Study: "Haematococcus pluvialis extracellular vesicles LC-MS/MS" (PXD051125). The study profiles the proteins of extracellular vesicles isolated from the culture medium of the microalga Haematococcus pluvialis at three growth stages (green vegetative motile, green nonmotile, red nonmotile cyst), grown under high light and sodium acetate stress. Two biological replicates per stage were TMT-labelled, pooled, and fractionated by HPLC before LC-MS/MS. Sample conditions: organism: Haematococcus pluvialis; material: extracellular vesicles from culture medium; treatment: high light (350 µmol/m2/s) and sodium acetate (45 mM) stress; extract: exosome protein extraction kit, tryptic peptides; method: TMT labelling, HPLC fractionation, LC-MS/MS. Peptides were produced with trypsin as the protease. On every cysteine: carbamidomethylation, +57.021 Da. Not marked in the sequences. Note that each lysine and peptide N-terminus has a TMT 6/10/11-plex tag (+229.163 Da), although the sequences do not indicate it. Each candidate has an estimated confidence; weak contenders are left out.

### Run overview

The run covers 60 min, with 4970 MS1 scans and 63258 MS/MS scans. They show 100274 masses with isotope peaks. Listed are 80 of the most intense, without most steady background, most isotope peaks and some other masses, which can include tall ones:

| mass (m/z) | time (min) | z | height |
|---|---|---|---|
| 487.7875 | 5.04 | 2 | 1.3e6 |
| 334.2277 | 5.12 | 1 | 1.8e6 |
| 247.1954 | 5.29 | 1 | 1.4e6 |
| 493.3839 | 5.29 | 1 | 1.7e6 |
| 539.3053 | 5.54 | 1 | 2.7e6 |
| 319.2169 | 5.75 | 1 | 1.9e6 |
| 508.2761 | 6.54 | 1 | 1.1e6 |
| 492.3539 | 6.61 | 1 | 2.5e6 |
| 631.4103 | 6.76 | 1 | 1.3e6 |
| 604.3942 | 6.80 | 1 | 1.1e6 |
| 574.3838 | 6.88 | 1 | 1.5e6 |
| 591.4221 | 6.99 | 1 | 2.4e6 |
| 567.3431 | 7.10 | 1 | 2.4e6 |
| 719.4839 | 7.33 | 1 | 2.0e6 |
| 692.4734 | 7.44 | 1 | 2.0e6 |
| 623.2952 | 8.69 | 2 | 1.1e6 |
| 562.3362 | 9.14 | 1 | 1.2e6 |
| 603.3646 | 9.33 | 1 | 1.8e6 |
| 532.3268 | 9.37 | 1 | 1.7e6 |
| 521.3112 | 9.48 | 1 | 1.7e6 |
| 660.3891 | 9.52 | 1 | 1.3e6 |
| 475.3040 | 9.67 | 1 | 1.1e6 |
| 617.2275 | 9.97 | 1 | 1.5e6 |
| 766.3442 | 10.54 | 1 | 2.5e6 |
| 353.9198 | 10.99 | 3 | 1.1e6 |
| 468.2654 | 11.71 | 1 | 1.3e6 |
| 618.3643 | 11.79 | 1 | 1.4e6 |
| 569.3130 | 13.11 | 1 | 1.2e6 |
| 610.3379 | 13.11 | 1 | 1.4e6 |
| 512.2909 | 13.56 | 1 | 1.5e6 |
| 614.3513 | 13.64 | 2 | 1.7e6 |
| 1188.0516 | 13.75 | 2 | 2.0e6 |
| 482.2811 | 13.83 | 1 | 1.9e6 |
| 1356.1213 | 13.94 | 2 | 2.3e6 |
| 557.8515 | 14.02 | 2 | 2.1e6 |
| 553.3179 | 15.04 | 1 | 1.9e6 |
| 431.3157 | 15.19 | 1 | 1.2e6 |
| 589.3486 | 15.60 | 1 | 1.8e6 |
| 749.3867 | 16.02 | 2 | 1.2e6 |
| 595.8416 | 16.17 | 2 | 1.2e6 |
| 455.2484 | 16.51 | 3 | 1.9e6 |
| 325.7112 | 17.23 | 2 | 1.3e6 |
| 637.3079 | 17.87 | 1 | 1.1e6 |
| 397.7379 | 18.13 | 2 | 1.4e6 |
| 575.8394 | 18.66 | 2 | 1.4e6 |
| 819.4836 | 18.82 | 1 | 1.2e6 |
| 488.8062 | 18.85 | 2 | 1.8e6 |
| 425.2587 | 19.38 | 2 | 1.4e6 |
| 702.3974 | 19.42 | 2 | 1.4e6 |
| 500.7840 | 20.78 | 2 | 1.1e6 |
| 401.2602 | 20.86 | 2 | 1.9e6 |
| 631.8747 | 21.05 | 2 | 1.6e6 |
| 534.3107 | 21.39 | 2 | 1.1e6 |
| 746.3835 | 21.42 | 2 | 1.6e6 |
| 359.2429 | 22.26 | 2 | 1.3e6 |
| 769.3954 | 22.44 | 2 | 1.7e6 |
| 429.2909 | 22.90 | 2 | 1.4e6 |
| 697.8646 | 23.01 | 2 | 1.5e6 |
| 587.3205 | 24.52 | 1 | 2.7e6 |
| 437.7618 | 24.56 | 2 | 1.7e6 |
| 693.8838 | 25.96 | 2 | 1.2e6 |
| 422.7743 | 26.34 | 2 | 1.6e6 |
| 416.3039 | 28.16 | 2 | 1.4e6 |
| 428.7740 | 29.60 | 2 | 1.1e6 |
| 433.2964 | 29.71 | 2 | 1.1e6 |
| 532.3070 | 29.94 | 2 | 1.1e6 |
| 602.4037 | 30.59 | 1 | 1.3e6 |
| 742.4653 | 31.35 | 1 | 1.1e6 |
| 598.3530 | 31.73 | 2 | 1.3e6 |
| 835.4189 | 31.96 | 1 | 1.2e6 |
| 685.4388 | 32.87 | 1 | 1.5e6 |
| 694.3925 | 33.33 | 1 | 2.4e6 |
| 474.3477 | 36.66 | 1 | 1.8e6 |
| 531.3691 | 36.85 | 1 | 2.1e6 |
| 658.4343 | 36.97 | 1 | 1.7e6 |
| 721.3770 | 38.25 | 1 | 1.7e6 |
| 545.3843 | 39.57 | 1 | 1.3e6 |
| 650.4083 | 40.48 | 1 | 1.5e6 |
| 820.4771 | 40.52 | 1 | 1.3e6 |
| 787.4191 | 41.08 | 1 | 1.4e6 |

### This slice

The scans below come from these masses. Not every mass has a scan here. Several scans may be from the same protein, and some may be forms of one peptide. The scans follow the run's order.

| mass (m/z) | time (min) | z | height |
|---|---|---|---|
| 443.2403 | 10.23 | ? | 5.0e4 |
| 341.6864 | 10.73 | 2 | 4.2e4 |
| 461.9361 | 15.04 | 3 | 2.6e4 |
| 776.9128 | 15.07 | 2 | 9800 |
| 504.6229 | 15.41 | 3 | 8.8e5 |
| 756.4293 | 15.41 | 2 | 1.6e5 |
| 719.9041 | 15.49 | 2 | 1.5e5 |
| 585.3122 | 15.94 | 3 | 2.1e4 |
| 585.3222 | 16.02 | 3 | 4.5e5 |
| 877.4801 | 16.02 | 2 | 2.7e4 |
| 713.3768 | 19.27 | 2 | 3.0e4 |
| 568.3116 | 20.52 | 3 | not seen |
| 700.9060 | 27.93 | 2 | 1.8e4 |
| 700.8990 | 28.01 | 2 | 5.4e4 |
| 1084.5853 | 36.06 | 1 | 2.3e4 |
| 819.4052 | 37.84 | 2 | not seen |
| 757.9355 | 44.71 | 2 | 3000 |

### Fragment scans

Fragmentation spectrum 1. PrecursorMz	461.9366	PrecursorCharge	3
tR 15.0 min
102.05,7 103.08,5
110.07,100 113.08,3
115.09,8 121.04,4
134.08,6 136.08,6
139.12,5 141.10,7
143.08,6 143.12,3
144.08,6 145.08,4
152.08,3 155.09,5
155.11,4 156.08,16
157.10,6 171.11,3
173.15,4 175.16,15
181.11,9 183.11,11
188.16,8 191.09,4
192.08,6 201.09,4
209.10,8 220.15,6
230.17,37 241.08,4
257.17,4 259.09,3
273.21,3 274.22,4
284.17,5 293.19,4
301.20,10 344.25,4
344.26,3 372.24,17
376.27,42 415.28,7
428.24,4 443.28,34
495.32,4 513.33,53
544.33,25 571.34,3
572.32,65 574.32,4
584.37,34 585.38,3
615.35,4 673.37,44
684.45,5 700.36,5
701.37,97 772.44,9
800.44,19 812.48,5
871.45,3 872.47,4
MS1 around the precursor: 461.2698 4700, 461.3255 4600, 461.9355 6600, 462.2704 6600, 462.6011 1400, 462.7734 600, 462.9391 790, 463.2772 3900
Leading candidate: AAAEEVAHK (prob. 99%)
Source protein: 3-oxoacyl-[acyl-carrier-protein] reductase (HaLaN_12876, A0A699Z1P2, Haematococcus lacustris)
Annotated peaks:
Imm-H: 110.07
b5: 701.37
b4: 572.32
y2: 513.33
a5: 673.37
y1: 376.27
intact tag: 230.17
y3: 584.37
b3: 443.28
a4: 544.33
b6: 800.44
b2: 372.24
b1: 301.20
a6: 772.44
AH internal: 209.10
AA-28 internal: 115.09
a3: 415.28
Imm-E: 102.05
AA internal: 143.08
y3-17^2: 284.17
y5: 812.48
a2: 344.25
AE internal: 201.09
y2^2: 257.17
EE-18 internal: 241.08
y2-18: 495.32
VA-28 internal: 143.12
a1: 273.21
EE internal: 259.09
VA internal: 171.11

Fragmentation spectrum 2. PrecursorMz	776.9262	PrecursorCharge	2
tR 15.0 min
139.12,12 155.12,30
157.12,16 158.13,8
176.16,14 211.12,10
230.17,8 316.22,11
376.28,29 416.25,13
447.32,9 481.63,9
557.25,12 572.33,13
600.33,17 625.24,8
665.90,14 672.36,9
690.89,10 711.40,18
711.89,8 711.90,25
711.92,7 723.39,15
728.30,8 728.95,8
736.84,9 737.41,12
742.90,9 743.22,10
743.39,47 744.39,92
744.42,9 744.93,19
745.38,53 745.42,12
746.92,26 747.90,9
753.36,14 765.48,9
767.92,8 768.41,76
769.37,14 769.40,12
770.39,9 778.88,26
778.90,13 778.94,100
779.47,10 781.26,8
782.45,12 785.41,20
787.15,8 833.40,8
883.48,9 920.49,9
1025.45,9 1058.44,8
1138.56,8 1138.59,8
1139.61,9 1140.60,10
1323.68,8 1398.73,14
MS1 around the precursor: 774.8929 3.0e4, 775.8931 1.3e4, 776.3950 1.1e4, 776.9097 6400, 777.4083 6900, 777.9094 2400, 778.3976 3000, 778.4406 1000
Leading candidate: NAGQANYSAAK (prob. 70%)
Source protein: 3-oxoacyl-[acyl-carrier-protein] reductase (HaLaN_12876, A0A699Z1P2, Haematococcus lacustris), if the peptide is right
Annotated peaks:
parent-17^2: 768.41
y1: 376.28
b6: 785.41
b4: 600.33
a1: 316.22
y2: 447.32
intact tag: 230.17
y9: 1138.59
parent-18^2: 767.92

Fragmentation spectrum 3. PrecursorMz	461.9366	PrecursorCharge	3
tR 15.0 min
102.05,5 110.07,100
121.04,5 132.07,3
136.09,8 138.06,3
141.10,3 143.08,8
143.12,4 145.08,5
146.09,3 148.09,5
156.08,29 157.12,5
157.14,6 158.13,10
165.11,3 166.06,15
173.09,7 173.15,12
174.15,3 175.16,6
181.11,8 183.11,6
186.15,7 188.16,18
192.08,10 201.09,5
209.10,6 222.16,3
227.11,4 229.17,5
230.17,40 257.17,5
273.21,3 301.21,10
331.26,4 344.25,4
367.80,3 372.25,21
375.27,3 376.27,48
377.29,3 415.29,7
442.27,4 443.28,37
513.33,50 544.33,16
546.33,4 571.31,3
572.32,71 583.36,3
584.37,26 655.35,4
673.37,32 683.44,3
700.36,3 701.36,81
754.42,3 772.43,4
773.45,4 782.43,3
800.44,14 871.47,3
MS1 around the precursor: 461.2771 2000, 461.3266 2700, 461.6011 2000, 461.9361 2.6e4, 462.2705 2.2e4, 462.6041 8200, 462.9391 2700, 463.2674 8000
The same precursor as scan 1 and at about the same time. Shared peaks include scan 1's b3, b4, b5, b6, y1, y2, y2^2 and y3.
Leading candidate: AAAEEVAHK (prob. 99%)
Source protein: 3-oxoacyl-[acyl-carrier-protein] reductase (HaLaN_12876, A0A699Z1P2, Haematococcus lacustris)
Annotated peaks:
Imm-H: 110.07
b5: 701.36
b4: 572.32
y2: 513.33
y1: 376.27
intact tag: 230.17
b3: 443.28
a5: 673.37
y3: 584.37
b2: 372.25
a4: 544.33
b6: 800.44
b1: 301.21
AA internal: 143.08
AH-28 internal: 181.11
AE-28 internal: 173.09
a3: 415.29
AH internal: 209.10
Imm-E: 102.05
y2^2: 257.17
AE internal: 201.09
a6: 772.43
a2: 344.25
y4: 683.44
a1: 273.21
b7: 871.47

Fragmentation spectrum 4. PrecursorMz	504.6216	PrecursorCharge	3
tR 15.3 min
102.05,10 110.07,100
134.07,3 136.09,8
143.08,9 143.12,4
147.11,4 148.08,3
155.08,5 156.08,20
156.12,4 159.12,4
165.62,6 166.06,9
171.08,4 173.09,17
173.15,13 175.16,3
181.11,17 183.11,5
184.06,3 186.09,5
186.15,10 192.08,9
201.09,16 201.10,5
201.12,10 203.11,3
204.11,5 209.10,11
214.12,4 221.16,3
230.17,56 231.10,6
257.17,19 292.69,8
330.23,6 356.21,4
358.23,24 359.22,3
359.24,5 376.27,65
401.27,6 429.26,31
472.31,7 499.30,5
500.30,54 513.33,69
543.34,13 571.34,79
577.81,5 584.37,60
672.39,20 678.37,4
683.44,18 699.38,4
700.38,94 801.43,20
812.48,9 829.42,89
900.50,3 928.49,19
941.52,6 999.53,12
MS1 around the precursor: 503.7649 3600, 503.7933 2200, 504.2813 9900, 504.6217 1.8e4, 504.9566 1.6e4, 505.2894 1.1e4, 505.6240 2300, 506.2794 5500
Compared with scan 1, this peptide measures about 128.06 Da heavier. Recurring here: scan 1's y1, y2, y2^2, y3 and y5. Shifted by that mass: that scan's b1 to 429.26 (b2 here), b2 to 500.30 (b3 here), b3 to 571.34 (b4 here), b4 to 700.38 (b5 here), b5 to 829.42 (b6 here).
Leading candidate: QAAAEEVAHK (prob. 99%)
Source protein: 3-oxoacyl-[acyl-carrier-protein] reductase (HaLaN_12876, A0A699Z1P2, Haematococcus lacustris)
Annotated peaks:
Imm-H: 110.07
b5: 700.38
b6: 829.42
b4: 571.34
y2: 513.33
y1: 376.27
y3: 584.37
intact tag: 230.17
b3: 500.30
b2: 429.26
b1: 358.23
a5: 672.39
a6: 801.43
y2^2: 257.17
b7: 928.49
y4: 683.44
AH-28 internal: 181.11
AE internal: 201.09
a4: 543.34
b8: 999.53
AH internal: 209.10
Imm-E: 102.05
AA internal: 143.08
y5: 812.48
y3^2: 292.69
a3: 472.31
a2: 401.27
a1: 330.23
y6: 941.52
AAA internal: 214.12
a7: 900.50

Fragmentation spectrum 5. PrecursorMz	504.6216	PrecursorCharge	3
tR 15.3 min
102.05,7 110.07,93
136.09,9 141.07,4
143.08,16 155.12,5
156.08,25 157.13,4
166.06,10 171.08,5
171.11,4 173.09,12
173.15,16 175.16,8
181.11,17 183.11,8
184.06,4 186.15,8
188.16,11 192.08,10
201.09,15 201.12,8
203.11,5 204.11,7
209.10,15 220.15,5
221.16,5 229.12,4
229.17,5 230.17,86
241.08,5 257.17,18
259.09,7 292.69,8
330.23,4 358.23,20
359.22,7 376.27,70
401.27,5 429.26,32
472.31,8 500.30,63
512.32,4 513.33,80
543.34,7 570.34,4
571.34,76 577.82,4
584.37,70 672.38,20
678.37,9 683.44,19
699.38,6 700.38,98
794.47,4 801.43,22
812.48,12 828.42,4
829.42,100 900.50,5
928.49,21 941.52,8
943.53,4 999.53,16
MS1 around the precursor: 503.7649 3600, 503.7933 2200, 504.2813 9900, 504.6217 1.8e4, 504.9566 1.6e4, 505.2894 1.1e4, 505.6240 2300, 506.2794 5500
Same precursor as scan 4 and at about the same time. The peaks in common include scan 4's y1, y2, y2^2, y3, y3^2, y4, y5 and y6.
Leading candidate: QAAAEEVAHK (prob. 99%)
Source protein: 3-oxoacyl-[acyl-carrier-protein] reductase (HaLaN_12876, A0A699Z1P2, Haematococcus lacustris)
Annotated peaks:
b6: 829.42
b5: 700.38
Imm-H: 110.07
intact tag: 230.17
y2: 513.33
b4: 571.34
y3: 584.37
y1: 376.27
b3: 500.30
b2: 429.26
a6: 801.43
b7: 928.49
b1: 358.23
a5: 672.38
y4: 683.44
y2^2: 257.17
AH-28 internal: 181.11
b8: 999.53
AA internal: 143.08
AH internal: 209.10
AE internal: 201.09
y5: 812.48
y3^2: 292.69
a3: 472.31
y6: 941.52
a4: 543.34
Imm-E: 102.05
EE internal: 259.09
EE-18 internal: 241.08
a7: 900.50
a2: 401.27
y9^2: 577.82
y5-18: 794.47
VA internal: 171.11
a1: 330.23

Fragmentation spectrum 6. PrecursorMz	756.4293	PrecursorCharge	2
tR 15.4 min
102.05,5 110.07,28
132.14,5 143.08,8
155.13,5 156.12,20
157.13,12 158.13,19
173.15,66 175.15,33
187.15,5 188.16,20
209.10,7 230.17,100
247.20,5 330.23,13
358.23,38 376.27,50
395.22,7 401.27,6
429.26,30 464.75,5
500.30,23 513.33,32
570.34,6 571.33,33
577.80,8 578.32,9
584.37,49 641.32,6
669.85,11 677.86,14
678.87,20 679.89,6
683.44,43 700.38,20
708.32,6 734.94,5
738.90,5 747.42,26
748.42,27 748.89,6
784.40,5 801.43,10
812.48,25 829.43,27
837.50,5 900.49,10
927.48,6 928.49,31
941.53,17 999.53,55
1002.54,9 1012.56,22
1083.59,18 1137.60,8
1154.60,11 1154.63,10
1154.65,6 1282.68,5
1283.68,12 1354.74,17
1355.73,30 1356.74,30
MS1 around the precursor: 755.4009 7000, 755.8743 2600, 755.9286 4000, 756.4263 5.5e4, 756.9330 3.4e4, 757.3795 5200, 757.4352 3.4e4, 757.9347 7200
Same neutral mass as scan 4, in a different charge state and at about the same time. Shared peaks include that scan's b7, b8, y1, y2, y3, y4, y5 and y6.
Leading candidate: QAAAEEVAHK (prob. 99%)
Source protein: 3-oxoacyl-[acyl-carrier-protein] reductase (HaLaN_12876, A0A699Z1P2, Haematococcus lacustris)
Annotated peaks:
intact tag: 230.17
b8: 999.53
y1: 376.27
y3: 584.37
y4: 683.44
b1: 358.23
b4: 571.33
y2: 513.33
b7: 928.49
b2: 429.26
Imm-H: 110.07
b6: 829.43
parent-18^2: 747.42
y5: 812.48
b3: 500.30
y7: 1012.56
b5: 700.38
y8: 1083.59
y6: 941.53
a7: 900.49
a6: 801.43
y9: 1154.63
AA internal: 143.08
y9-17: 1137.60
AH internal: 209.10
a2: 401.27
Imm-E: 102.05

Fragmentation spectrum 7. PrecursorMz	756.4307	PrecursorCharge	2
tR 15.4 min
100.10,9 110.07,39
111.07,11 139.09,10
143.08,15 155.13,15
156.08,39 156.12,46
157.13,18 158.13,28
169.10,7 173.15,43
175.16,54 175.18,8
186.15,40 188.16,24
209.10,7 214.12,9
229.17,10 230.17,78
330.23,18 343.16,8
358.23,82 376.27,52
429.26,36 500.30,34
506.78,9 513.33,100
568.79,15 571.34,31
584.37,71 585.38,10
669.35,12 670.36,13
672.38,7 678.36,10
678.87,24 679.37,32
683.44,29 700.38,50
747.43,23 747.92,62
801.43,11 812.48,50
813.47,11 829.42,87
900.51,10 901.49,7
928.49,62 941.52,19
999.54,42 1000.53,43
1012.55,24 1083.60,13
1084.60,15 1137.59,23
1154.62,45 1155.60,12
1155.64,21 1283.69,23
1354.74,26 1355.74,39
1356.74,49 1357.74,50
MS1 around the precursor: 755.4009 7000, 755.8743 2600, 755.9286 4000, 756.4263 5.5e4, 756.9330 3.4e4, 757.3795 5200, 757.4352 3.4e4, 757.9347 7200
The same precursor as scan 6 and at about the same time. Recurring here: scan 6's y2, y3, y4, y5, y6, y7, y8 and y9.
Leading candidate: QAAAEEVAHK (prob. 99%)
Source protein: 3-oxoacyl-[acyl-carrier-protein] reductase (HaLaN_12876, A0A699Z1P2, Haematococcus lacustris)
Annotated peaks:
y2: 513.33
b6: 829.42
b1: 358.23
intact tag: 230.17
y3: 584.37
b7: 928.49
parent-17^2: 747.92
y1: 376.27
b5: 700.38
y5: 812.48
y9: 1154.62
b8: 999.54
Imm-H: 110.07
b2: 429.26
b3: 500.30
b4: 571.34
y4: 683.44
y7: 1012.55
parent-18^2: 747.43
y6: 941.52
a1: 330.23
b9^2: 568.79
y8+i: 1084.60
AA internal: 143.08
y8: 1083.60
a6: 801.43
AAA internal: 214.12
y7^2: 506.78
AAAE internal: 343.16
AH internal: 209.10

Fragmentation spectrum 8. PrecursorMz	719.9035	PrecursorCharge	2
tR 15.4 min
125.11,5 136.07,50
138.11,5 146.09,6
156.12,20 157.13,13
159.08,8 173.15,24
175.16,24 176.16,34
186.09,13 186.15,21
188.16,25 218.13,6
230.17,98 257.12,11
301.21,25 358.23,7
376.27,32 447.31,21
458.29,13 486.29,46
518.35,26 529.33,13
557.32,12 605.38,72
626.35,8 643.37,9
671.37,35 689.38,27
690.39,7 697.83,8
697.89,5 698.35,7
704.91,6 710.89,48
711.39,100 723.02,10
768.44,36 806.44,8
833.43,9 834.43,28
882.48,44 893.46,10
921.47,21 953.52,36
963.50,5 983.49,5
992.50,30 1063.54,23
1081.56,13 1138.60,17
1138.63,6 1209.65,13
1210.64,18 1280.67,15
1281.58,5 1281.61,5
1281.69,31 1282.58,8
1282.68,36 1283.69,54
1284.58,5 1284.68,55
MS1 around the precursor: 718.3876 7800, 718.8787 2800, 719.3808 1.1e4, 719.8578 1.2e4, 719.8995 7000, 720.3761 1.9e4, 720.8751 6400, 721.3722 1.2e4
Leading candidate: AGQANYSAAK (prob. 99%)
Source protein: 3-oxoacyl-[acyl-carrier-protein] reductase (HaLaN_12876, A0A699Z1P2, Haematococcus lacustris)
Annotated peaks:
parent-17^2: 711.39
intact tag: 230.17
y4: 605.38
Imm-Y: 136.07
parent-18^2: 710.89
b3: 486.29
y6: 882.48
y7: 953.52
y5: 768.44
b5: 671.37
y1: 376.27
b8: 992.50
b6: 834.43
y3: 518.35
b1: 301.21
b9: 1063.54
y2: 447.31
b7: 921.47
y9: 1138.60
a3: 458.29
GQ internal: 186.09
a4: 529.33
b4: 557.32
GQA internal: 257.12
a7: 893.46
a5: 643.37
SA internal: 159.08
a6: 806.44
b2: 358.23

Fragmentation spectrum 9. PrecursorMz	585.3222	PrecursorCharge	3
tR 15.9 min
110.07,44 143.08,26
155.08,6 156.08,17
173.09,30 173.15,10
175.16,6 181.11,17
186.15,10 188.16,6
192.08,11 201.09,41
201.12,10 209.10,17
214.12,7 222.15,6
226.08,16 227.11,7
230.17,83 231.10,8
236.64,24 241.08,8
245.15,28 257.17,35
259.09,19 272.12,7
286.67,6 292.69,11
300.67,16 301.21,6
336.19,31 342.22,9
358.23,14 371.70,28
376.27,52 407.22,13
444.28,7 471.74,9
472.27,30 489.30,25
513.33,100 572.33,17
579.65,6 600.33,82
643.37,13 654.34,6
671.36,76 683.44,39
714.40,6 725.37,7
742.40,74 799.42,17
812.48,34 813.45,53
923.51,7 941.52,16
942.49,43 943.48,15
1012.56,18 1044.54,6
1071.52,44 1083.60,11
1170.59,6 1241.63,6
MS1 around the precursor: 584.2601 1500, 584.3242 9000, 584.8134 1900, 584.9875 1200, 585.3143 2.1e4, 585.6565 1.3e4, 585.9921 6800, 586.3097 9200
Against scan 7, this peptide measures about 242.10 Da heavier. Recurring here: scan 7's y1, y2, y4, y5, y6, y7 and y8. Shifted by that mass: scan 7's b1 to 600.33 (b4 here), b2 to 671.36 (b5 here), b3 to 742.40 (b6 here), b4 to 813.45 (b7 here), b5 to 942.49 (b8 here).
Leading candidate: AGNQAAAEEVAHK (prob. 99%)
Source protein: 3-oxoacyl-[acyl-carrier-protein] reductase (HaLaN_12876, A0A699Z1P2, Haematococcus lacustris)
Annotated peaks:
y2: 513.33
intact tag: 230.17
b4: 600.33
b5: 671.36
b6: 742.40
b7: 813.45
y1: 376.27
Imm-H: 110.07
b9: 1071.52
b8: 942.49
AE internal: 201.09
y4: 683.44
y2^2: 257.17
y5: 812.48
AE-28 internal: 173.09
b3: 472.27
AA internal: 143.08
EE internal: 259.09
y7: 1012.56
AH internal: 209.10
AH-28 internal: 181.11
a4: 572.33
y6: 941.52
b2: 358.23
a5: 643.37
y3^2: 292.69
y8: 1083.60
y4^2: 342.22
EE-28 internal: 231.10
EE-18 internal: 241.08
AAA internal: 214.12
a3: 444.28
b6-17: 725.37
AAE internal: 272.12
y6-18: 923.51
b5-17: 654.34
parent-17^3: 579.65
b10: 1170.59
a6: 714.40
b11: 1241.63
b1: 301.21

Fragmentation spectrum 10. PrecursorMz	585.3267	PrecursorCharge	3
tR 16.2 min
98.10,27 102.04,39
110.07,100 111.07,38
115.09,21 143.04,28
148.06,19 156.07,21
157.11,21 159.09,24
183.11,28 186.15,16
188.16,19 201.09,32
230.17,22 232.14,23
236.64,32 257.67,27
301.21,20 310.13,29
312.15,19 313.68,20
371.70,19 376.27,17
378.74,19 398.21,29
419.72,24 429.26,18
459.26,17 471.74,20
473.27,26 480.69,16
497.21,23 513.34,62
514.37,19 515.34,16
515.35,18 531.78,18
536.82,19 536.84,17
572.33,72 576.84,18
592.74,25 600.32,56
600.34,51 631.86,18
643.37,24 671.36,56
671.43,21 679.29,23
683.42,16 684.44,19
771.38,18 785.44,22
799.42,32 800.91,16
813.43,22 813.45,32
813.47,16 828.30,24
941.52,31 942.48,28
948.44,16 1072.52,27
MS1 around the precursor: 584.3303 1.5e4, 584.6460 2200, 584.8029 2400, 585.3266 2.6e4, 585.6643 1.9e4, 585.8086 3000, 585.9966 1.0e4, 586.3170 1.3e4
The same precursor as scan 9 and at about the same time. Recurring here: that scan's b4, b5, b7, b8, y1, y2, y4 and y6.
Leading candidate: AGNQAAAEEVAHK (prob. 99%)
Source protein: 3-oxoacyl-[acyl-carrier-protein] reductase (HaLaN_12876, A0A699Z1P2, Haematococcus lacustris)
Annotated peaks:
Imm-H: 110.07
a4: 572.33
y2: 513.34
b5: 671.36
b4: 600.34
b7: 813.45
y6: 941.52
b8: 942.48
a5: 643.37
intact tag: 230.17
a7: 785.44
b1: 301.21
y1: 376.27
y4: 683.42

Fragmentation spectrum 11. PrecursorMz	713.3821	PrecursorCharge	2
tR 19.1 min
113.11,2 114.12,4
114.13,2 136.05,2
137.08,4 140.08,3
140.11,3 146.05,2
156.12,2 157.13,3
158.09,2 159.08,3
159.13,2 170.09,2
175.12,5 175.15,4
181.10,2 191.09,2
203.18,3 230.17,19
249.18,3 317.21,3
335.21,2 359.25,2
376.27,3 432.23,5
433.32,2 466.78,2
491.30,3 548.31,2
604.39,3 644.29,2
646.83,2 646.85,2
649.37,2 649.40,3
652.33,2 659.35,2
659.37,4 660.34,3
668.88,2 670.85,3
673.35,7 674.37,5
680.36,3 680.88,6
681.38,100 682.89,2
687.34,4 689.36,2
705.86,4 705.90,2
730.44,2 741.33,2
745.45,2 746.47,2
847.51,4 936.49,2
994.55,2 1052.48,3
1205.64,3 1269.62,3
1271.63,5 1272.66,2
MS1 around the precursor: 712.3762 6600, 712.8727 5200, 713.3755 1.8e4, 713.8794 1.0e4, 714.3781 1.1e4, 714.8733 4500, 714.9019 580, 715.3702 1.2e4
Leading candidate: SDM(ox)TAAIDK (prob. 75%)
Source protein: 3-oxoacyl-[acyl-carrier-protein] reductase (HaLaN_12876, A0A699Z1P2, Haematococcus lacustris), if the peptide is right
Annotated peaks:
b2: 432.23
y6: 847.51
y1: 376.27
y2: 491.30
y3: 604.39
b1: 317.21
y7: 994.55
y5: 746.47
y1-17: 359.25

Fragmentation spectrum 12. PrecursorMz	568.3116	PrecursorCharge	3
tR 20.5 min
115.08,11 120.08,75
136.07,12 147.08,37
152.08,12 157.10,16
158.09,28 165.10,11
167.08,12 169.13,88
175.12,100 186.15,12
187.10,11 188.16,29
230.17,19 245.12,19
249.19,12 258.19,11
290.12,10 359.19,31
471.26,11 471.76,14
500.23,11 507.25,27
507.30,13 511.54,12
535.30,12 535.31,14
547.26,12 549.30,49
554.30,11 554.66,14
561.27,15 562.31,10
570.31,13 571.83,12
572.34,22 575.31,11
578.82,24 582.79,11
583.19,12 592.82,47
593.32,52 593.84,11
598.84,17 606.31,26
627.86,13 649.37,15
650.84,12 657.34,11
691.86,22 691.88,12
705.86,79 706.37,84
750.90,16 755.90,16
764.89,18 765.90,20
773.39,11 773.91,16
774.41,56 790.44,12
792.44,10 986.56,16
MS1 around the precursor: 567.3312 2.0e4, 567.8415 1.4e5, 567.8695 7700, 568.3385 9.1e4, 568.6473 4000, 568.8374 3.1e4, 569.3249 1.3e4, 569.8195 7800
Leading candidate: SEDRPVALVTGSSR (prob. 99%)
Source protein: 3-oxoacyl-[acyl-carrier-protein] reductase (HaLaN_12876, A0A699Z1P2, Haematococcus lacustris)
Annotated peaks:
y1: 175.12
b8^2: 549.30
b4^2: 359.19
y1-17: 158.09
y5: 507.25
y6: 606.31
y2-17: 245.12
b9^2: 598.84
y10: 986.56
b13-18^2: 755.90
b3: 561.27
b10^2: 649.37
y8: 790.44
y11^2: 571.83
parent-18^3: 562.31

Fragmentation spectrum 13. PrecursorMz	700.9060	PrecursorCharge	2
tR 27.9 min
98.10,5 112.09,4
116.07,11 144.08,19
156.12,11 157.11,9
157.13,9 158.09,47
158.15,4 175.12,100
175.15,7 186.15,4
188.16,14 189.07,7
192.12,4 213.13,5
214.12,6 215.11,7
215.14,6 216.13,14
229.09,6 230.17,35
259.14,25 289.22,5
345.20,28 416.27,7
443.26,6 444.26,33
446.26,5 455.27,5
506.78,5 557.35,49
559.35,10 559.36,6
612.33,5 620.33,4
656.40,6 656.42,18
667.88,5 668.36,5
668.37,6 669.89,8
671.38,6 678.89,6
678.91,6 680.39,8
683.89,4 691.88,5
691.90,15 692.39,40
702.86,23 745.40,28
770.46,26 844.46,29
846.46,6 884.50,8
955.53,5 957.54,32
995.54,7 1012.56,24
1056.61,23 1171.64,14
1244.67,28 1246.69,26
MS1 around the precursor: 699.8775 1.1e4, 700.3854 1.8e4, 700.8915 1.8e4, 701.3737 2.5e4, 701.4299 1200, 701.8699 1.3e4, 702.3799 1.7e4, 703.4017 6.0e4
Leading candidate: DVLVNNAGITR (prob. 99%)
Source protein: 3-oxoacyl-[acyl-carrier-protein] reductase (HaLaN_12876, A0A699Z1P2, Haematococcus lacustris)
Annotated peaks:
y1: 175.12
b3: 557.35
y1-17: 158.09
parent-17^2: 692.39
intact tag: 230.17
b2: 444.26
y9: 957.54
y8: 844.46
y7: 745.40
b1: 345.20
b5: 770.46
y2-17: 259.14
b8: 1012.56
y10: 1056.61
b4: 656.42
parent-18^2: 691.90
y1-18: 157.11
b6: 884.50
a2: 416.27
b8-17: 995.54
VN internal: 214.12
NN internal: 229.09
b7: 955.53
Imm-R-17: 112.09

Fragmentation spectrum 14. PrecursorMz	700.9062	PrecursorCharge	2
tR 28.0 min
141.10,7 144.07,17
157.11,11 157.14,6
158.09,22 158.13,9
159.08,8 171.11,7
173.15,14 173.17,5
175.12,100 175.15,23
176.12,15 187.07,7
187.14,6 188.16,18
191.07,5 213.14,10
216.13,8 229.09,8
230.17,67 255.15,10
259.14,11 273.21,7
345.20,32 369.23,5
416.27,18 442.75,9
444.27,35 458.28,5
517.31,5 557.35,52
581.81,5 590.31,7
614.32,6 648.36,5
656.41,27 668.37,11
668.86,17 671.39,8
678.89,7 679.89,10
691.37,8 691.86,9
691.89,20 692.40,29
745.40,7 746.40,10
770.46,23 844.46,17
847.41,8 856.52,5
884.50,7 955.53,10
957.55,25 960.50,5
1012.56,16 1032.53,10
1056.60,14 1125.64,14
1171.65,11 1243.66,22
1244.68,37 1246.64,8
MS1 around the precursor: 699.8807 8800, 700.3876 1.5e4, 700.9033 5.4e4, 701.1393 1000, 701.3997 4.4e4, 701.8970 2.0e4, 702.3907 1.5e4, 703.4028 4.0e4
The same precursor as scan 13 and at about the same time. Recurring here: that scan's b6, b7, b8, y1, y7, y8, y9 and y10.
Leading candidate: DVLVNNAGITR (prob. 99%)
Source protein: 3-oxoacyl-[acyl-carrier-protein] reductase (HaLaN_12876, A0A699Z1P2, Haematococcus lacustris)
Annotated peaks:
y1: 175.12
intact tag: 230.17
b3: 557.35
b2: 444.27
b1: 345.20
parent-17^2: 692.40
b4: 656.41
y9: 957.55
b5: 770.46
y1-17: 158.09
parent-18^2: 691.89
a2: 416.27
y8: 844.46
b8: 1012.56
b9: 1125.64
y10: 1056.60
y2-17: 259.14
y1-18: 157.11
b7: 955.53
NN internal: 229.09
y7: 745.40
b6: 884.50
GI internal: 171.11
y6-17: 614.32
y5: 517.31

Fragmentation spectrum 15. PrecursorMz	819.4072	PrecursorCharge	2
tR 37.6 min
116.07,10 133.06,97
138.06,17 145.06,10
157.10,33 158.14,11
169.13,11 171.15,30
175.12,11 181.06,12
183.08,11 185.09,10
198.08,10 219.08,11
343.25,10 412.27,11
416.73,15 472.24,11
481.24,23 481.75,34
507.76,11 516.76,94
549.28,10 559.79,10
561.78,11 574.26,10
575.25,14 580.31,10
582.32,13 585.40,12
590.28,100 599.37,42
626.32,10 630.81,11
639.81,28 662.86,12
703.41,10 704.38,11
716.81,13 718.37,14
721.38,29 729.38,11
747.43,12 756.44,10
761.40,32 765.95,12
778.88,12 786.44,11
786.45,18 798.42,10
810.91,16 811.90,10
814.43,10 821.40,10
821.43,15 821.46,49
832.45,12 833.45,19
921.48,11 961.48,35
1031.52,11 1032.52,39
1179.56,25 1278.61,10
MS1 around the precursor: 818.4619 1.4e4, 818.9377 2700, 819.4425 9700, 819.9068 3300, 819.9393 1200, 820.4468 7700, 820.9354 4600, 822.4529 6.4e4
Leading candidate: ITEMGAEAM(ox)VVGAN (prob. 99%)
Source protein: 3-oxoacyl-[acyl-carrier-protein] reductase (HaLaN_12876, A0A699Z1P2, Haematococcus lacustris)
Annotated peaks:
y1: 133.06
b8: 1032.52
b7: 961.48
b5: 761.40
b9: 1179.56
b6: 832.45
b4: 704.38
b6-18: 814.43
b10: 1278.61
b1: 343.25

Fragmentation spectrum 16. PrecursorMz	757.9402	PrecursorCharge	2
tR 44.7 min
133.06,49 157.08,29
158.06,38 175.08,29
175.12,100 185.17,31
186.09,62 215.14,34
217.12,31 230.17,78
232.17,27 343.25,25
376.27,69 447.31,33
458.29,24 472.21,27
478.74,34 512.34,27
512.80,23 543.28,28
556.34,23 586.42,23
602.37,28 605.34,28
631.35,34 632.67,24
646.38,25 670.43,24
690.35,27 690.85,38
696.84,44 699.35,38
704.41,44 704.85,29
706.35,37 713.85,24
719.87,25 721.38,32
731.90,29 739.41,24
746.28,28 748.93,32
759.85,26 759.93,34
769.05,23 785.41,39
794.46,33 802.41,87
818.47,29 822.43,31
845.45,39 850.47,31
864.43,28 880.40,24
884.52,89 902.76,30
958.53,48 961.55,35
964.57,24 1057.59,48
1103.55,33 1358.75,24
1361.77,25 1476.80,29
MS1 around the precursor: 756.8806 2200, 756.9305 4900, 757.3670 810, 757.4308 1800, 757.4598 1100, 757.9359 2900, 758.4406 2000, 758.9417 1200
Compared with scan 14, the neutral mass is about 114.07 Da heavier. Shared peaks include that scan's y1. Moved by the same mass: that scan's b5 to 884.52 (b6 here), y8 to 958.53 (y9 here).
Leading candidate: LDVLVN(deam)NAGITR (prob. 99%)
Source protein: 3-oxoacyl-[acyl-carrier-protein] reductase (HaLaN_12876, A0A699Z1P2, Haematococcus lacustris)
Annotated peaks:
y1: 175.12
b6: 884.52
intact tag: 230.17
y10: 1057.59
y9: 958.53
y8: 845.45
y6: 631.35
parent-18^2: 748.93
b1: 343.25
b4: 670.43
b2: 458.29

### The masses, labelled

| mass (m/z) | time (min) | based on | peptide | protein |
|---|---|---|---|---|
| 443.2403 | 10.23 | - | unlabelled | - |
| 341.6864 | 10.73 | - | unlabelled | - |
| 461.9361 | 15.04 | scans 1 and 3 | AAAEEVAHK | 3-oxoacyl-[acyl-carrier-protein] reductase (A0A699Z1P2) |
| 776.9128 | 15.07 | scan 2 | NAGQANYSAAK (uncertain) | 3-oxoacyl-[acyl-carrier-protein] reductase (A0A699Z1P2), if the peptide is right |
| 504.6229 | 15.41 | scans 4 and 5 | QAAAEEVAHK | 3-oxoacyl-[acyl-carrier-protein] reductase (A0A699Z1P2) |
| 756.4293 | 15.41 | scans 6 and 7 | QAAAEEVAHK | 3-oxoacyl-[acyl-carrier-protein] reductase (A0A699Z1P2) |
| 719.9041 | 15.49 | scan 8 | AGQANYSAAK | 3-oxoacyl-[acyl-carrier-protein] reductase (A0A699Z1P2) |
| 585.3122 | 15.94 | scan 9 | AGNQAAAEEVAHK | 3-oxoacyl-[acyl-carrier-protein] reductase (A0A699Z1P2) |
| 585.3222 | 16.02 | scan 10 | AGNQAAAEEVAHK | 3-oxoacyl-[acyl-carrier-protein] reductase (A0A699Z1P2) |
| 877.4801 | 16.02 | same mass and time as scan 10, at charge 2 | AGNQAAAEEVAHK | 3-oxoacyl-[acyl-carrier-protein] reductase (A0A699Z1P2) |
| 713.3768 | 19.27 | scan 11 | SDM(ox)TAAIDK (uncertain) | 3-oxoacyl-[acyl-carrier-protein] reductase (A0A699Z1P2), if the peptide is right |
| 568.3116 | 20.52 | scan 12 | SEDRPVALVTGSSR | 3-oxoacyl-[acyl-carrier-protein] reductase (A0A699Z1P2) |
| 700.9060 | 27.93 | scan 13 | DVLVNNAGITR | 3-oxoacyl-[acyl-carrier-protein] reductase (A0A699Z1P2) |
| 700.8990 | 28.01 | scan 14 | DVLVNNAGITR | 3-oxoacyl-[acyl-carrier-protein] reductase (A0A699Z1P2) |
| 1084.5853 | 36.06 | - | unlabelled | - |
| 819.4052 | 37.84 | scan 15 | ITEMGAEAM(ox)VVGAN | 3-oxoacyl-[acyl-carrier-protein] reductase (A0A699Z1P2) |
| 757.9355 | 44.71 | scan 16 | LDVLVN(deam)NAGITR | 3-oxoacyl-[acyl-carrier-protein] reductase (A0A699Z1P2) |

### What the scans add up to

- Scans 1, 3, 4, 5, 6, 7, 8, 9, 10, 12, 13, 14, 15 and 16: 8 peptides of 3-oxoacyl-[acyl-carrier-protein] reductase (HaLaN_12876, A0A699Z1P2, Haematococcus lacustris). These scans cover residues 33-46, 83-109, 130-141 and 218-227 of its 316 residues. Scans 2 and 11 may belong here too.